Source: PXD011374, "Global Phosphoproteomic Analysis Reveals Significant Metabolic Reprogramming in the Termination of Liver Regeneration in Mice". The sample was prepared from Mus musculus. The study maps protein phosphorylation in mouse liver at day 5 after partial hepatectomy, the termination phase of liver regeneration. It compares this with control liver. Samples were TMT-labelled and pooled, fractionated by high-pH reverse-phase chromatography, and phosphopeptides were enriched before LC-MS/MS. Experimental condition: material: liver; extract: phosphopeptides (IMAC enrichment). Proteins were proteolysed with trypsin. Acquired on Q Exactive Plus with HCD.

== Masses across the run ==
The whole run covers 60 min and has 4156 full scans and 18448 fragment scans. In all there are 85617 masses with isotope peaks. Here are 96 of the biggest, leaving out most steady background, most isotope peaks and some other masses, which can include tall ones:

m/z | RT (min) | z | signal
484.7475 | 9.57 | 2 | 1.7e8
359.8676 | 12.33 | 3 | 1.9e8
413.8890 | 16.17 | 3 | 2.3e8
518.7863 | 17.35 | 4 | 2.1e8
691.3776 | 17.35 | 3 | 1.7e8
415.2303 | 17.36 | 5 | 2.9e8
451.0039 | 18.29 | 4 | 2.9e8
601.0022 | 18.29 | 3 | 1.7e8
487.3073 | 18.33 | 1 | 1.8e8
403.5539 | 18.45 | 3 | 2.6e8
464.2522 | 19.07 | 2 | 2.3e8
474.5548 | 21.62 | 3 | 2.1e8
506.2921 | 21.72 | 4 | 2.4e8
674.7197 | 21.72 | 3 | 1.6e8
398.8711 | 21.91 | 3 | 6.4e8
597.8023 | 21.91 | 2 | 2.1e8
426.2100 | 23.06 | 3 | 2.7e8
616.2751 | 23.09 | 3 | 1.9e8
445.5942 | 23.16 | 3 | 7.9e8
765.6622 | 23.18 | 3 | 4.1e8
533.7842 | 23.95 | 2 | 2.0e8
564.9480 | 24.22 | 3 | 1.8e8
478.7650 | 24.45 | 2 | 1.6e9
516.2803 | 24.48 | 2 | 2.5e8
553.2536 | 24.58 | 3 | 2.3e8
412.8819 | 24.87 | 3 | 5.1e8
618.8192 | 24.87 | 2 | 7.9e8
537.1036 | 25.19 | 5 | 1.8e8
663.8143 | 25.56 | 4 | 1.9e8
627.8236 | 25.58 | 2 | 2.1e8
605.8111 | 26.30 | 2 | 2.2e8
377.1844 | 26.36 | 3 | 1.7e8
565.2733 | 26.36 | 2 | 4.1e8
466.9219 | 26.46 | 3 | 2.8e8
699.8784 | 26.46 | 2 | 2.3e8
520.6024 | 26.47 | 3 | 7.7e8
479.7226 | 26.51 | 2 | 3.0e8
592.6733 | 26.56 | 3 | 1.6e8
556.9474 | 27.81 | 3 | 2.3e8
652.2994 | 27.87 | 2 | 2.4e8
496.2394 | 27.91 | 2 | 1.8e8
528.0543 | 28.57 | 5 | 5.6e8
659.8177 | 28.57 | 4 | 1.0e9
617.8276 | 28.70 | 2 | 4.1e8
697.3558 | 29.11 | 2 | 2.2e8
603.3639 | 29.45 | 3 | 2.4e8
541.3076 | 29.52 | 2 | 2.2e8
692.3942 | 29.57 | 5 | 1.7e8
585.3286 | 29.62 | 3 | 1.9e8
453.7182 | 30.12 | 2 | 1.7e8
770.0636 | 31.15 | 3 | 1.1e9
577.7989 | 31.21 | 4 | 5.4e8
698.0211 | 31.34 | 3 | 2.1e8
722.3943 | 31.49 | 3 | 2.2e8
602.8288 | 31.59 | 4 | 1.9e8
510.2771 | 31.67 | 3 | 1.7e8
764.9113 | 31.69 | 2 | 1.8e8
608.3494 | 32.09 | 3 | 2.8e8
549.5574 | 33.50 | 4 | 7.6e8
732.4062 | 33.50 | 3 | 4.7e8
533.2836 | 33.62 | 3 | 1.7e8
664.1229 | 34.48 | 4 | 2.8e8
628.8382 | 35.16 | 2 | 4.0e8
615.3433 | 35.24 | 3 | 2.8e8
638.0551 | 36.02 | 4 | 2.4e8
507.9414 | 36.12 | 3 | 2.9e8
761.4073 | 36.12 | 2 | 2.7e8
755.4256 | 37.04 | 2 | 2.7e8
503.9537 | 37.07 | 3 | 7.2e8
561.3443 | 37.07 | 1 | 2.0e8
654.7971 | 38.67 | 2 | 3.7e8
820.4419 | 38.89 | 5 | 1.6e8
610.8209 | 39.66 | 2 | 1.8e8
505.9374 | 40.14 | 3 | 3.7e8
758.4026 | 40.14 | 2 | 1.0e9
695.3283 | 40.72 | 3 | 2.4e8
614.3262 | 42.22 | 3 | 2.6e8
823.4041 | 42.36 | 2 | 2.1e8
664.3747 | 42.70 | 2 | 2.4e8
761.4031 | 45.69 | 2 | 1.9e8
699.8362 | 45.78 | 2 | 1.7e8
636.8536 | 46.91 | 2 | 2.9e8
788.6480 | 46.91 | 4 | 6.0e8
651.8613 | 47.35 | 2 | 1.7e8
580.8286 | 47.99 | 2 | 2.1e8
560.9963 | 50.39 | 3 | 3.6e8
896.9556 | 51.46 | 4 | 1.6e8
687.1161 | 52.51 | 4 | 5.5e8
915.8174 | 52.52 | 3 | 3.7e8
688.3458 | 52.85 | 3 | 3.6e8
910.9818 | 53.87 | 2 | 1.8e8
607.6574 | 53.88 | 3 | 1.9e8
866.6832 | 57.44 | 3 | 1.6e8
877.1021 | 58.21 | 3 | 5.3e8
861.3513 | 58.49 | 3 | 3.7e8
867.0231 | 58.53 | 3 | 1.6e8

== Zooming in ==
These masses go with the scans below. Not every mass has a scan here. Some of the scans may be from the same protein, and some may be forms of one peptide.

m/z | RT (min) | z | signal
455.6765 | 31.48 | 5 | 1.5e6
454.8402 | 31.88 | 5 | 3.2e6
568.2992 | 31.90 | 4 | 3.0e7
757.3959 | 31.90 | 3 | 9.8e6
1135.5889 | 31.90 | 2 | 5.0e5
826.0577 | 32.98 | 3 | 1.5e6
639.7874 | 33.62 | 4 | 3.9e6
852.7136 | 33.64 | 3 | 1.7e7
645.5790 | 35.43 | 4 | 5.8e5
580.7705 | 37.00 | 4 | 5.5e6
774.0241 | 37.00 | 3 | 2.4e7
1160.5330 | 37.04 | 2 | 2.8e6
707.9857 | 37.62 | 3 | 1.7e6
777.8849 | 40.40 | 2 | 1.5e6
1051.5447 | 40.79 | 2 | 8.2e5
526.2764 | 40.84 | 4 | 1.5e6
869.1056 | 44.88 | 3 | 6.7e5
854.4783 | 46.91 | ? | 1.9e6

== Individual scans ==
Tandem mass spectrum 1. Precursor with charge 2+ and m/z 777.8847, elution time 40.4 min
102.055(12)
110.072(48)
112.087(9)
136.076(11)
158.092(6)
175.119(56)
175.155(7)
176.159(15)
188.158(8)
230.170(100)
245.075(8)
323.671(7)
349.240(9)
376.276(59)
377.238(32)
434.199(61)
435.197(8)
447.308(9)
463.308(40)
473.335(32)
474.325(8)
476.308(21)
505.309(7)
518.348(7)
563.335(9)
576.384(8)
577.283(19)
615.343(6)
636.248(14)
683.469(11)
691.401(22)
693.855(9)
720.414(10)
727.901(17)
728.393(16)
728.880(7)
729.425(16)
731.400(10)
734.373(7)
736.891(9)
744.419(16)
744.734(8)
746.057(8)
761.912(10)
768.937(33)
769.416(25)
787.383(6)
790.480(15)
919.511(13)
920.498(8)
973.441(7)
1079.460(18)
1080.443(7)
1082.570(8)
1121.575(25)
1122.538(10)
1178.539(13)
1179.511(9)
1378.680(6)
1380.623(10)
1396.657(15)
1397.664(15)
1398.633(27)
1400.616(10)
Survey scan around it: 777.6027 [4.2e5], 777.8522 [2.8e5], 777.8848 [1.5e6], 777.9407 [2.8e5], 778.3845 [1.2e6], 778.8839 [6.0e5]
Matched peaks: 175.119 -> y1 +R | 434.199 -> y4 +SGD | 636.248 -> y6 +SD | 1079.460 -> y10 | 1178.539 -> y11 +V | 377.238 -> b1 +[TMT6plex]-F | 476.308 -> b2 +V | 563.335 -> b3 +S | 691.401 -> b4 +Q | 790.480 -> b5 +V | 919.511 -> b6 +E | 1121.575 -> b8 +SD | 1380.623 -> b11 +SGD | 158.092 -> y1-NH3 | 349.240 -> a1 | 102.055 -> Imm-E | 112.087 -> Imm-R-NH3 | 230.170 -> cleaved tag
Suggested sequence: [TMT6plex]-FVSQVESDSGDR 99%
Source protein: Hexokinase-4 (Gck, P52792)

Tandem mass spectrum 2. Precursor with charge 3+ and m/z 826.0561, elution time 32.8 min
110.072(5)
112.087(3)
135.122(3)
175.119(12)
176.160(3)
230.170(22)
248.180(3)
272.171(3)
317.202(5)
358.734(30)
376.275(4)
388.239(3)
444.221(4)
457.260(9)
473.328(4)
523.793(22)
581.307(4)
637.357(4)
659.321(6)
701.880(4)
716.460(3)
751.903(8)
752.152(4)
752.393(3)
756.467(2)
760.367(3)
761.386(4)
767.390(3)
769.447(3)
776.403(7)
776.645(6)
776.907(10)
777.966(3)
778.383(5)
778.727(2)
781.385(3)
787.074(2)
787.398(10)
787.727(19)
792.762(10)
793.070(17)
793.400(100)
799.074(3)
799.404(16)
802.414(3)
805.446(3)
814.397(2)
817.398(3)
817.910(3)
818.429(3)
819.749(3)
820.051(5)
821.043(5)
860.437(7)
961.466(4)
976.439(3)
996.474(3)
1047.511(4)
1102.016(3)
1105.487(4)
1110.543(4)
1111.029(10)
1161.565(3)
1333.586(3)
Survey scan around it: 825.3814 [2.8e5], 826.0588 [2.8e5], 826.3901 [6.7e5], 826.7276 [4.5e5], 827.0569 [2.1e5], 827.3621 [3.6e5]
Matched peaks: 175.119 -> y1 +R | 716.460 -> y4 +SPK[TMT6plex] | 358.734 -> y4^2 | 523.793 -> y7^2 +SQD | 637.357 -> y9^2 +LN | 701.880 -> y10^2 +E | 860.437 -> y13^2 +TSE | 961.466 -> y15^2 +SD | 317.202 -> b1 +[TMT6plex]-S | 388.239 -> b2 +A | 457.260 -> b3-H3PO4 | 659.321 -> b5-H3PO4 | 760.367 -> b6-H3PO4 | 976.439 -> b8-H3PO4 | 1105.487 -> b9-H3PO4 | 793.400 -> prec-H3PO4^3 | 820.051 -> prec-H2O^3 | 112.087 -> Imm-R-NH3 | 230.170 -> cleaved tag
Suggested sequence: [TMT6plex]-SAS[Phospho]SDTSEELNSQDSPK[TMT6plex]R 95%
Source protein: Na(+)/H(+) exchange regulatory cofactor NHE-RF1 (Nherf1, P70441)

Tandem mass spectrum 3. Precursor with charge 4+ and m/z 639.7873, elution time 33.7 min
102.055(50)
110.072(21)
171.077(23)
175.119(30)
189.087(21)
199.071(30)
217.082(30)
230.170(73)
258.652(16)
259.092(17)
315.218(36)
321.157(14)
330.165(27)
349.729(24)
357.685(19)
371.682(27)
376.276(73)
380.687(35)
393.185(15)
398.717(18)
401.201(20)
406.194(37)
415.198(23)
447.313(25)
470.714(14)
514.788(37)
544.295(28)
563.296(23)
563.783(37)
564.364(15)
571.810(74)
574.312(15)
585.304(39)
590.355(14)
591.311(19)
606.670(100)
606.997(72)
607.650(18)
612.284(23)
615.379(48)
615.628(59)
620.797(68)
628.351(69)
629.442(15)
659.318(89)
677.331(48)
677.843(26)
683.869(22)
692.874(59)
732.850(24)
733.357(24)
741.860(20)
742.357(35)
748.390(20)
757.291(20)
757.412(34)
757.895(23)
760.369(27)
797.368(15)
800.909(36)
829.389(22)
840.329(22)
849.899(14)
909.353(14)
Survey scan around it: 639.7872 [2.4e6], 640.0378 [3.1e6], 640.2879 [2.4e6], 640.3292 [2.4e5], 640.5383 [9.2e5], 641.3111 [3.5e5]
Matched peaks: 175.119 -> y1 +R | 315.218 -> y3^2 +PK[TMT6plex] | 398.717 -> y4^2 +S[Phospho] | 620.797 -> y8^2 | 741.860 -> y10^2 +EL | 849.899 -> y12^2 +SE | 757.291 -> b5 | 349.729 -> y4-H3PO4^2 | 514.788 -> y7-H3PO4^2 | 571.810 -> y8-H3PO4^2 | 612.284 -> y8-NH3^2 | 628.351 -> y9-H3PO4^2 | 692.874 -> y10-H3PO4^2 | 732.850 -> y10-H2O^2 | 800.909 -> y12-H3PO4^2 | 544.295 -> b4-H3PO4 | 659.318 -> b5-H3PO4 | 760.369 -> b6-H3PO4 | 840.329 -> b6-H2O | 171.077 -> internal TS-H2O | 189.087 -> internal TS | 199.071 -> internal DT-H2O | 217.082 -> internal DT | 259.092 -> internal EE | 102.055 -> Imm-E | 230.170 -> cleaved tag | 733.357 -> y10-H2O^2 isotope | 742.357 -> y10^2 isotope
Suggested sequence: [TMT6plex]-SASS[Phospho]DTSEELNSQDS[Phospho]PK[TMT6plex]R 35%; [TMT6plex]-S[Phospho]ASSDTSEELNSQDS[Phospho]PK[TMT6plex]R 30%; [TMT6plex]-SAS[Phospho]SDTSEELNSQDS[Phospho]PK[TMT6plex]R 30%
The fragments leave the site open.
Source protein: Na(+)/H(+) exchange regulatory cofactor NHE-RF1 (Nherf1, P70441)

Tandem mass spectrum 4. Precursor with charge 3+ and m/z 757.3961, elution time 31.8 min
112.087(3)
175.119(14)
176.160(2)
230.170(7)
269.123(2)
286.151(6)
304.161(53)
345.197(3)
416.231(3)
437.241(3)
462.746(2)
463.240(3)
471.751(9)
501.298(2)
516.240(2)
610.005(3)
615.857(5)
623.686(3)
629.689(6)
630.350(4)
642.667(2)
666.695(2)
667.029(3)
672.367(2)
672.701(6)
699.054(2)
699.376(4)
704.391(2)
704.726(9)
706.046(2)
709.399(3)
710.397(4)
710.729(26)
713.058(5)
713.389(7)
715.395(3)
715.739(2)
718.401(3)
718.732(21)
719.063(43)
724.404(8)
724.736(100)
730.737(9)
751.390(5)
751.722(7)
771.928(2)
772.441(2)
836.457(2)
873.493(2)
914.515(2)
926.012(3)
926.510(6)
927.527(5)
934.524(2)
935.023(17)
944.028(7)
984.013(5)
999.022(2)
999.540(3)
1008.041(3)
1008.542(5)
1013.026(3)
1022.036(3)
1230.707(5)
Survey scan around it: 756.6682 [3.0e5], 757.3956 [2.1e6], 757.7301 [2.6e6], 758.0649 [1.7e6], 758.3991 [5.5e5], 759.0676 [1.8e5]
Matched peaks: 175.119 -> y1 +R | 304.161 -> y2 +E | 516.240 -> y4 +PD | 873.493 -> y5 +K[TMT6plex] | 1230.707 -> y8 +PFL | 615.857 -> y8^2 | 642.667 -> y13^3 | 345.197 -> b1 +[TMT6plex]-D | 501.298 -> b2 +R | 437.241 -> b5^2 +ESR | 984.013 -> b12^2 | 286.151 -> y2-H2O | 771.928 -> y11-H3PO4^2 | 836.457 -> y12-H3PO4^2 | 914.515 -> y13-H3PO4^2 | 471.751 -> b6-H3PO4^2 | 935.023 -> b12-H3PO4^2 | 999.540 -> b13-H3PO4^2 | 724.736 -> prec-H3PO4^3 | 751.390 -> prec-H2O^3 | 751.722 -> prec-NH3^3 | 112.087 -> Imm-R-NH3 | 230.170 -> cleaved tag
Suggested sequence: [TMT6plex]-DRESRS[Phospho]PFLK[TMT6plex]PDER 98%
Source protein: Splicing factor, arginine/serine-rich 19 (Scaf1, Q5U4C3)

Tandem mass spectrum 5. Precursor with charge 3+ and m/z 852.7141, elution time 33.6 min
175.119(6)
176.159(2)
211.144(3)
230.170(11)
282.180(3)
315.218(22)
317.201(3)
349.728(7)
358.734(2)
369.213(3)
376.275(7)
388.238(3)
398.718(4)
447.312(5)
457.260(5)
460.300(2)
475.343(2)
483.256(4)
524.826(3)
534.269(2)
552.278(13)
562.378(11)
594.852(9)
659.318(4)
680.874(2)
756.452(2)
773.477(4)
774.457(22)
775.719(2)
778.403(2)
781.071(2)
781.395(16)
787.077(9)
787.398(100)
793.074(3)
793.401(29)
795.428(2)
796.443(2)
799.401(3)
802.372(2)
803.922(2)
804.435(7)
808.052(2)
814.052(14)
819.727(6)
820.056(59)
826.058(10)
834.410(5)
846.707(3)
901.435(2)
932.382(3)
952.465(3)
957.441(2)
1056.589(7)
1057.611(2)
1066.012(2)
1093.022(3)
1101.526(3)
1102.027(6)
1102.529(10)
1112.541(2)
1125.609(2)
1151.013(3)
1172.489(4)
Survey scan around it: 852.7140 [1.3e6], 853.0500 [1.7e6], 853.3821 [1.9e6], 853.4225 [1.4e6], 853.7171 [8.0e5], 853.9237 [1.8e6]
Compared with scan 2, the neutral mass is about 79.97 Da heavier. Shared peaks include that scan's b1, b2 and y1. Shifted by that mass, divided by the ion's charge: that scan's y4^2 to 398.718.
Matched peaks: 175.119 -> y1 +R | 315.218 -> y3^2 +PK[TMT6plex] | 398.718 -> y4^2 +S[Phospho] | 317.201 -> b1 +[TMT6plex]-S | 388.238 -> b2 +A | 349.728 -> y4-H3PO4^2 | 952.465 -> y15-H3PO4^2 | 457.260 -> b3-H3PO4 | 659.318 -> b5-H3PO4 | 820.056 -> prec-H3PO4^3 | 846.707 -> prec-H2O^3 | 230.170 -> cleaved tag
Suggested sequence: [TMT6plex]-SAS[Phospho]SDTSEELNSQDS[Phospho]PK[TMT6plex]R 75%; other 25%
Source protein: Na(+)/H(+) exchange regulatory cofactor NHE-RF1 (Nherf1, P70441), if the peptide is right

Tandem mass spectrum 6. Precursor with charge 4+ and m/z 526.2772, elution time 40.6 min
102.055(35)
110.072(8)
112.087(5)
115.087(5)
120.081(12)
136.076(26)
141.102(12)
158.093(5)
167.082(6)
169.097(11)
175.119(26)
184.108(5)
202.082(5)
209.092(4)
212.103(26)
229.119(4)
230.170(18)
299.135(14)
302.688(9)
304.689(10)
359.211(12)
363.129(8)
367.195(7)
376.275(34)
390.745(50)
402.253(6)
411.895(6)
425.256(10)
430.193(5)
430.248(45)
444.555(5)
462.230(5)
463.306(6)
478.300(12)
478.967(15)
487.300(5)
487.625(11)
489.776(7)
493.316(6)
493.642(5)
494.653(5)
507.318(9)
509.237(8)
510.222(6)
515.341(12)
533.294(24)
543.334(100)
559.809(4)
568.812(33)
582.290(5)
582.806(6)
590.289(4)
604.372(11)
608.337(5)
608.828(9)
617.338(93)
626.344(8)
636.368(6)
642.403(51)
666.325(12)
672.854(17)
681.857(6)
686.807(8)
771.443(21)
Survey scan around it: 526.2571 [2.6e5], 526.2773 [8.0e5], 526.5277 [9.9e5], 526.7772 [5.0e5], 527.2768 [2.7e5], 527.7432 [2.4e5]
Matched peaks: 175.119 -> y1 +R | 390.745 -> y7^2 | 582.290 -> y10^2 +SES[Phospho] | 666.325 -> y12^2 +PA | 444.555 -> y12^3 | 359.211 -> b1 +[TMT6plex]-E | 430.248 -> b2 +A | 543.334 -> b3 +L | 642.403 -> b4 +V | 771.443 -> b5 +E | 158.093 -> y1-NH3 | 425.256 -> y8-H3PO4^2 | 489.776 -> y9-H3PO4^2 | 533.294 -> y10-H3PO4^2 | 568.812 -> y11-H3PO4^2 | 617.338 -> y12-H3PO4^2 | 681.857 -> y13-H3PO4^2 | 402.253 -> a2 | 515.341 -> a3 | 141.102 -> internal PA-CO | 169.097 -> internal PA | 229.119 -> internal VE | 102.055 -> Imm-E | 112.087 -> Imm-R-NH3 | 230.170 -> cleaved tag
Suggested sequence: [TMT6plex]-EALVEPASES[Phospho]PRPALAR 99%
Source protein: Na(+)/H(+) exchange regulatory cofactor NHE-RF1 (Nherf1, P70441)

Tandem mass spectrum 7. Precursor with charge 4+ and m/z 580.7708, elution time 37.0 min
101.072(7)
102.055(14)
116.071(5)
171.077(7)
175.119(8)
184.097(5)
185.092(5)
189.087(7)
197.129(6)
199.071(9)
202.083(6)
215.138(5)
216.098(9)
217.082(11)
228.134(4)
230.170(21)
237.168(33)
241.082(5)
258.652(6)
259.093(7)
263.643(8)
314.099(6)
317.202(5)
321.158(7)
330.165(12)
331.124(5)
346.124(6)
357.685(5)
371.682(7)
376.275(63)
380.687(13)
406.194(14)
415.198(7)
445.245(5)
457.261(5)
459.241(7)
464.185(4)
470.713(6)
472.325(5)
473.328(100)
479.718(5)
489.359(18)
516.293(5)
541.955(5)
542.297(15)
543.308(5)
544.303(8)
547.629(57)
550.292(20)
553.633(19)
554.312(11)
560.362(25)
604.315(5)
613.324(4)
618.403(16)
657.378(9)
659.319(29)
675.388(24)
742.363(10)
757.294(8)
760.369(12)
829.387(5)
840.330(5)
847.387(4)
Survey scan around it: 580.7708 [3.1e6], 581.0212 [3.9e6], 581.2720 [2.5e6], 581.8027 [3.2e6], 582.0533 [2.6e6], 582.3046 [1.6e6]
Matched peaks: 376.275 -> y1 +K[TMT6plex] | 473.328 -> y2 +P | 237.168 -> y2^2 | 560.362 -> y3 +S | 675.388 -> y4 +D | 317.202 -> b1 +[TMT6plex]-S | 757.294 -> b5 | 657.378 -> y4-H2O | 457.261 -> b3-H3PO4 | 659.319 -> b5-H3PO4 | 760.369 -> b6-H3PO4 | 840.330 -> b6-H2O | 171.077 -> internal TS-H2O | 185.092 -> internal SP | 189.087 -> internal TS | 199.071 -> internal DT-H2O | 202.083 -> internal NS | 216.098 -> internal SQ | 217.082 -> internal DT | 228.134 -> internal LN | 241.082 -> internal EE-H2O | 259.093 -> internal EE | 331.124 -> internal SQD | 346.124 -> internal SEE | 101.072 -> Imm-Q | 102.055 -> Imm-E | 230.170 -> cleaved tag
Suggested sequence: [TMT6plex]-SAS[Phospho]SDTSEELNSQDSPK[TMT6plex] 80%; [TMT6plex]-SASS[Phospho]DTSEELNSQDSPK[TMT6plex] 15%
The fragments leave the site open.
Source protein: Na(+)/H(+) exchange regulatory cofactor NHE-RF1 (Nherf1, P70441)

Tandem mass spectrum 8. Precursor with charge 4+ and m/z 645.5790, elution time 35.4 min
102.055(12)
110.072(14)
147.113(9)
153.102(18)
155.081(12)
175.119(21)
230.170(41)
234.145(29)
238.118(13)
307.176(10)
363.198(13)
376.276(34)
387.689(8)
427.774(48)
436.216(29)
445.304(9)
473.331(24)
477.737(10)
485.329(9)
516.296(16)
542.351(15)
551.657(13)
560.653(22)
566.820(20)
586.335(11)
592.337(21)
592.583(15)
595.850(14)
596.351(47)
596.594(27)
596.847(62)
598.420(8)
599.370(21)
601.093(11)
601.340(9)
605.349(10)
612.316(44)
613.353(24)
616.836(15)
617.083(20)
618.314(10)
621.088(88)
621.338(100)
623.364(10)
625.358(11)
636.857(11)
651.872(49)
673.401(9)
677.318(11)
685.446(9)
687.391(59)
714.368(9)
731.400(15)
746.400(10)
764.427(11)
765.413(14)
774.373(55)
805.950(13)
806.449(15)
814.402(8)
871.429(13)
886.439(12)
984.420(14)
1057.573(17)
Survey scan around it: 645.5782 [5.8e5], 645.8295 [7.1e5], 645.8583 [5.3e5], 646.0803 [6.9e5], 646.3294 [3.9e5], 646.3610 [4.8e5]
Matched peaks: 175.119 -> y1 +R | 363.198 -> y3 +ST | 677.318 -> y6 +QAD | 774.373 -> y7 +P | 387.689 -> y7^2 | 871.429 -> y8 +P | 436.216 -> y8^2 | 516.296 -> b7^2 | 566.820 -> b8^2 +T | 623.364 -> b9^2 +L | 651.872 -> b10^2 +G | 687.391 -> b11^2 +A | 764.427 -> b13^2 +PG | 477.737 -> y9-H3PO4^2 | 805.950 -> b14-H3PO4^2 | 621.088 -> prec-H3PO4^4 | 102.055 -> Imm-E | 230.170 -> cleaved tag | 621.338 -> prec-H3PO4^4 isotope | 806.449 -> b14-H3PO4^2 isotope
Suggested sequence: [TMT6plex]-REPPPPQTLGAPGT[Phospho]PPQADSTR 99%
Source protein: Splicing factor, arginine/serine-rich 19 (Scaf1, Q5U4C3)

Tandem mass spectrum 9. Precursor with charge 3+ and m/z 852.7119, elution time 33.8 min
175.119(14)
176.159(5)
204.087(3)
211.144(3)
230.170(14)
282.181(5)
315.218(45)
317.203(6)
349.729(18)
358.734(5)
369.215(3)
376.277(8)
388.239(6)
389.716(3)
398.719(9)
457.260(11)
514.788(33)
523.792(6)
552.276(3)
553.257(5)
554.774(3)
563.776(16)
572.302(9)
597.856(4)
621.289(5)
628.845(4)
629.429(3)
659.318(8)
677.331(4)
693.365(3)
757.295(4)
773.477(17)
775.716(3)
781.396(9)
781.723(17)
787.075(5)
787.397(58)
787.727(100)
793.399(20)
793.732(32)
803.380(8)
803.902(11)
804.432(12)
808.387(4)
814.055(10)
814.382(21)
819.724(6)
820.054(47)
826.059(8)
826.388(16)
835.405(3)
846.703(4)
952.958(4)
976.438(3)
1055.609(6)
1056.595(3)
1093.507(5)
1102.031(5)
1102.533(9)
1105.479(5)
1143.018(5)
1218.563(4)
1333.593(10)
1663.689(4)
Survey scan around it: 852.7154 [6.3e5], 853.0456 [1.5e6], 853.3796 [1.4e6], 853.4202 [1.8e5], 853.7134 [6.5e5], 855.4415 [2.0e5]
Relative to scan 2, the neutral mass is about 79.97 Da heavier. Recurring here: scan 2's b1, b2 and y1. Moved by the same mass, divided by the ion's charge: scan 2's y4^2 to 398.719, y7^2 to 563.776.
Matched peaks: 175.119 -> y1 +R | 629.429 -> y3 +PK[TMT6plex] | 315.218 -> y3^2 | 398.719 -> y4^2 +S[Phospho] | 563.776 -> y7^2 +SQD | 317.203 -> b1 +[TMT6plex]-S | 388.239 -> b2 +A | 757.295 -> b5 +S[Phospho]SD | 349.729 -> y4-H3PO4^2 | 389.716 -> y4-H2O^2 | 514.788 -> y7-H3PO4^2 | 554.774 -> y7-H2O^2 | 457.260 -> b3-H3PO4 | 659.318 -> b5-H3PO4 | 976.438 -> b8-H3PO4 | 1105.479 -> b9-H3PO4 | 1218.563 -> b10-H3PO4 | 820.054 -> prec-H3PO4^3 | 846.703 -> prec-H2O^3 | 230.170 -> cleaved tag
Suggested sequence: [TMT6plex]-SAS[Phospho]SDTSEELNSQDS[Phospho]PK[TMT6plex]R 65%; [TMT6plex]-SASS[Phospho]DTSEELNSQDS[Phospho]PK[TMT6plex]R 20%; [TMT6plex]-SASSDT[Phospho]SEELNSQDS[Phospho]PK[TMT6plex]R 5%; [TMT6plex]-SASSDTS[Phospho]EELNSQDS[Phospho]PK[TMT6plex]R 5%
The fragments leave the site open.
Source protein: Na(+)/H(+) exchange regulatory cofactor NHE-RF1 (Nherf1, P70441)

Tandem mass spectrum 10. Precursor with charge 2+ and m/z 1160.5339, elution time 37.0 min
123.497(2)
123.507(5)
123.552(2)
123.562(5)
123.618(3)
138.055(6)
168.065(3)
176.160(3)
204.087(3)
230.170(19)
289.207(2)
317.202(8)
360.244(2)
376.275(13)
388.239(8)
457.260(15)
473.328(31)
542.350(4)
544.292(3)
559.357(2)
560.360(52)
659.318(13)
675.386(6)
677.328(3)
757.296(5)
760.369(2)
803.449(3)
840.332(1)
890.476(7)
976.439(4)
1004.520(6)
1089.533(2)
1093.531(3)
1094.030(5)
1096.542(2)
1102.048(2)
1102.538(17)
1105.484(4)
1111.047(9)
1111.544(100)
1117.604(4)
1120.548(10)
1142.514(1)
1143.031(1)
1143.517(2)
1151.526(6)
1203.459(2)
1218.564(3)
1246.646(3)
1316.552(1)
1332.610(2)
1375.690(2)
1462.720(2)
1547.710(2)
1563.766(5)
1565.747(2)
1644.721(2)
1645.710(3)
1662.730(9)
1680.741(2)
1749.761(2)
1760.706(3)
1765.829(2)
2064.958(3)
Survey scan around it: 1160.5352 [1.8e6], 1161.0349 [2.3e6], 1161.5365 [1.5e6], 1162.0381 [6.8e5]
Against scan 2, this peptide measures about 156.09 Da lighter. Shared peaks include scan 2's b1 and b2. Shifted by that mass: scan 2's y4 to 560.360 (y3 here).
Matched peaks: 376.275 -> y1 +K[TMT6plex] | 473.328 -> y2 +P | 560.360 -> y3 +S | 675.386 -> y4 +D | 803.449 -> y5 +Q | 890.476 -> y6 +S | 1004.520 -> y7 +N | 1117.604 -> y8 +L | 1246.646 -> y9 +E | 1375.690 -> y10 +E | 1462.720 -> y11 +S | 1563.766 -> y12 +T | 1765.829 -> y14 +SD | 317.202 -> b1 +[TMT6plex]-S | 388.239 -> b2 +A | 757.296 -> b5 +S[Phospho]SD | 1203.459 -> b9 | 1316.552 -> b10 +L | 1760.706 -> b14 | 542.350 -> y3-H2O | 457.260 -> b3-H3PO4 | 544.292 -> b4-H3PO4 | 659.318 -> b5-H3PO4 | 760.369 -> b6-H3PO4 | 840.332 -> b6-H2O | 976.439 -> b8-H3PO4 | 1105.484 -> b9-H3PO4 | 1218.564 -> b10-H3PO4 | 1332.610 -> b11-H3PO4 | 1547.710 -> b13-H3PO4 | 1662.730 -> b14-H3PO4 | 1749.761 -> b15-H3PO4 | 289.207 -> a1 | 360.244 -> a2 | 1111.544 -> prec-H3PO4^2 | 1151.526 -> prec-H2O^2 | 230.170 -> cleaved tag
Suggested sequence: [TMT6plex]-SAS[Phospho]SDTSEELNSQDSPK[TMT6plex] 98%
Source protein: Na(+)/H(+) exchange regulatory cofactor NHE-RF1 (Nherf1, P70441)

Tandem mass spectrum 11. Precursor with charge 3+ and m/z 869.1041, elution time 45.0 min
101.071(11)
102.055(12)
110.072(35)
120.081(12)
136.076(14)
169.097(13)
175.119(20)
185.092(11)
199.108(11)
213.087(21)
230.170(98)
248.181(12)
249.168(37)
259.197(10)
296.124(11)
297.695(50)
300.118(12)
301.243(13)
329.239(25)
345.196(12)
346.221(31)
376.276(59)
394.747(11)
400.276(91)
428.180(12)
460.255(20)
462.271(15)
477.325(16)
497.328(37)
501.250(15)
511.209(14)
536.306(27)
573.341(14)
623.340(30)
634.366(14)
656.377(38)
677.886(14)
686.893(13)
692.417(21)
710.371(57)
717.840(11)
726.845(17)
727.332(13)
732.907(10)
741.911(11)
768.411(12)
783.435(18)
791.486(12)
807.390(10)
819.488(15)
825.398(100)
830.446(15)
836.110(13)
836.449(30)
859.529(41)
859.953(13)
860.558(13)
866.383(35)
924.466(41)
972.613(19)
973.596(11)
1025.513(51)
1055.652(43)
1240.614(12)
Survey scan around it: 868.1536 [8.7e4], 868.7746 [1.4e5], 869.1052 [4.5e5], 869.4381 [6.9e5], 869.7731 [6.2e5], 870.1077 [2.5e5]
Matched peaks: 376.276 -> y1 +K[TMT6plex] | 536.306 -> y2 +C[Carbamidomethyl] | 623.340 -> y3 +S | 710.371 -> y4 +S | 825.398 -> y5 +D | 924.466 -> y6 +V | 1025.513 -> y7 +T | 1240.614 -> y9 +SQ | 726.845 -> y11^2 +PD | 329.239 -> b1 +[TMT6plex]-V | 400.276 -> b2 +A | 497.328 -> b3 +P | 859.529 -> b7 | 972.613 -> b8 +L | 807.390 -> y5-H2O | 717.840 -> y11-H2O^2 | 1055.652 -> b9-H3PO4 | 301.243 -> a1 | 836.449 -> prec-H3PO4^3 | 169.097 -> internal AP | 185.092 -> internal PD-CO | 213.087 -> internal PD | 300.118 -> internal PDS | 428.180 -> internal PDSQ | 460.255 -> internal PPPPA | 573.341 -> internal PPPPAL | 101.071 -> Imm-Q | 230.170 -> cleaved tag
Suggested sequence: [TMT6plex]-VAPPPPALT[Phospho]PDSQTVDSSC[Carbamidomethyl]K[TMT6plex] 99%
Source protein: Splicing factor, arginine/serine-rich 19 (Scaf1, Q5U4C3)

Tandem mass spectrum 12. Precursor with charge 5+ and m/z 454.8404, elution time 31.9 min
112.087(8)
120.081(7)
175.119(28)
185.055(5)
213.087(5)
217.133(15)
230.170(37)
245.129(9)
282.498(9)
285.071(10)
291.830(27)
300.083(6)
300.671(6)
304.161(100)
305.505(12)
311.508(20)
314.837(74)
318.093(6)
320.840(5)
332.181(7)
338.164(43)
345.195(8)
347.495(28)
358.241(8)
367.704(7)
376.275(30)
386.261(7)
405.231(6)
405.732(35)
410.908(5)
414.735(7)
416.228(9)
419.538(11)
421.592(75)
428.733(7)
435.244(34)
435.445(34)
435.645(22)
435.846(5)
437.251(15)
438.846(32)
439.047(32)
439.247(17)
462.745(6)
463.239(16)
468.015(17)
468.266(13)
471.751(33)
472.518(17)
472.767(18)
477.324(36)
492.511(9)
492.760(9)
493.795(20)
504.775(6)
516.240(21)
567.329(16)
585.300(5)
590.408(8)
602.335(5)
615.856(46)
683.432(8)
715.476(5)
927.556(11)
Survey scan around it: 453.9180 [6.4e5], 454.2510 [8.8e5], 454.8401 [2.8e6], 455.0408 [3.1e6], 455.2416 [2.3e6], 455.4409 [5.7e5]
The same neutral mass as scan 4, at another charge and at about the same time. Recurring here: that scan's b1, y1, y2, y4 and y8^2.
Matched peaks: 175.119 -> y1 +R | 304.161 -> y2 +E | 516.240 -> y4 +PD | 437.251 -> y5^2 +K[TMT6plex] | 493.795 -> y6^2 +L | 567.329 -> y7^2 +F | 615.856 -> y8^2 +P | 410.908 -> y8^3 | 345.195 -> b1 +[TMT6plex]-D | 291.830 -> b5^3 | 347.495 -> b6^3 +S[Phospho] | 471.751 -> b6-H3PO4^2 | 435.244 -> prec-H3PO4^5 | 683.432 -> internal LK[TMT6plex]PD | 112.087 -> Imm-R-NH3 | 120.081 -> Imm-F | 230.170 -> cleaved tag | 435.445 -> prec-H3PO4^5 isotope | 435.645 -> prec-H3PO4^5 2nd isotope | 435.846 -> prec-H3PO4^5 3rd isotope
Suggested sequence: [TMT6plex]-DRESRS[Phospho]PFLK[TMT6plex]PDER 90%; [TMT6plex]-DRES[Phospho]RSPFLK[TMT6plex]PDER 5%
The fragments leave the site open.
Source protein: Splicing factor, arginine/serine-rich 19 (Scaf1, Q5U4C3)

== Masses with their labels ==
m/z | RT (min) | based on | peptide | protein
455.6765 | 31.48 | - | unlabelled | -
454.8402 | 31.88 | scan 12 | [TMT6plex]-DRESRS[Phospho]PFLK[TMT6plex]PDER (site uncertain) | Scaf1
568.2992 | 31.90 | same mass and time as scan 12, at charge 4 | [TMT6plex]-DRESRS[Phospho]PFLK[TMT6plex]PDER (site uncertain) | Scaf1
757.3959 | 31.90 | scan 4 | [TMT6plex]-DRESRS[Phospho]PFLK[TMT6plex]PDER | Scaf1
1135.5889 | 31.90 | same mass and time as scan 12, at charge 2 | [TMT6plex]-DRESRS[Phospho]PFLK[TMT6plex]PDER (site uncertain) | Scaf1
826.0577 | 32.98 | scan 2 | [TMT6plex]-SAS[Phospho]SDTSEELNSQDSPK[TMT6plex]R | Nherf1
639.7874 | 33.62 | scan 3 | [TMT6plex]-SASS[Phospho]DTSEELNSQDS[Phospho]PK[TMT6plex]R (site uncertain) | Nherf1
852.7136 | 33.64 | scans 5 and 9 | [TMT6plex]-SAS[Phospho]SDTSEELNSQDS[Phospho]PK[TMT6plex]R (uncertain) | Nherf1, if the peptide is right
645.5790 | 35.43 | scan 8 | [TMT6plex]-REPPPPQTLGAPGT[Phospho]PPQADSTR | Scaf1
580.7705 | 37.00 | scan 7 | [TMT6plex]-SAS[Phospho]SDTSEELNSQDSPK[TMT6plex] (site uncertain) | Nherf1
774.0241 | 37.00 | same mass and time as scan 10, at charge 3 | [TMT6plex]-SAS[Phospho]SDTSEELNSQDSPK[TMT6plex] | Nherf1
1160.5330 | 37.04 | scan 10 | [TMT6plex]-SAS[Phospho]SDTSEELNSQDSPK[TMT6plex] | Nherf1
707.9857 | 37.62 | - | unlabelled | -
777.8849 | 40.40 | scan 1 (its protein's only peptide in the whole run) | [TMT6plex]-FVSQVESDSGDR | Gck (rests on one peptide)
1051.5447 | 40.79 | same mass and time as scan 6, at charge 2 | [TMT6plex]-EALVEPASES[Phospho]PRPALAR | Nherf1
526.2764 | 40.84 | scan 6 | [TMT6plex]-EALVEPASES[Phospho]PRPALAR | Nherf1
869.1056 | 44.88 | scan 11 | [TMT6plex]-VAPPPPALT[Phospho]PDSQTVDSSC[Carbamidomethyl]K[TMT6plex] | Scaf1
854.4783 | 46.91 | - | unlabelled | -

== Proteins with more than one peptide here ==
- Scans 2, 3, 6, 7, 9 and 10: 3 peptides of Na(+)/H(+) exchange regulatory cofactor NHE-RF1 (Nherf1, P70441). These scans cover residues 266-300 of its 355 residues. Scan 5 may belong here too.
- Scans 4, 8, 11 and 12: 3 peptides of Splicing factor, arginine/serine-rich 19 (Scaf1, Q5U4C3). These scans cover residues 315-336, 816-829 and 928-947 of its 1256 residues.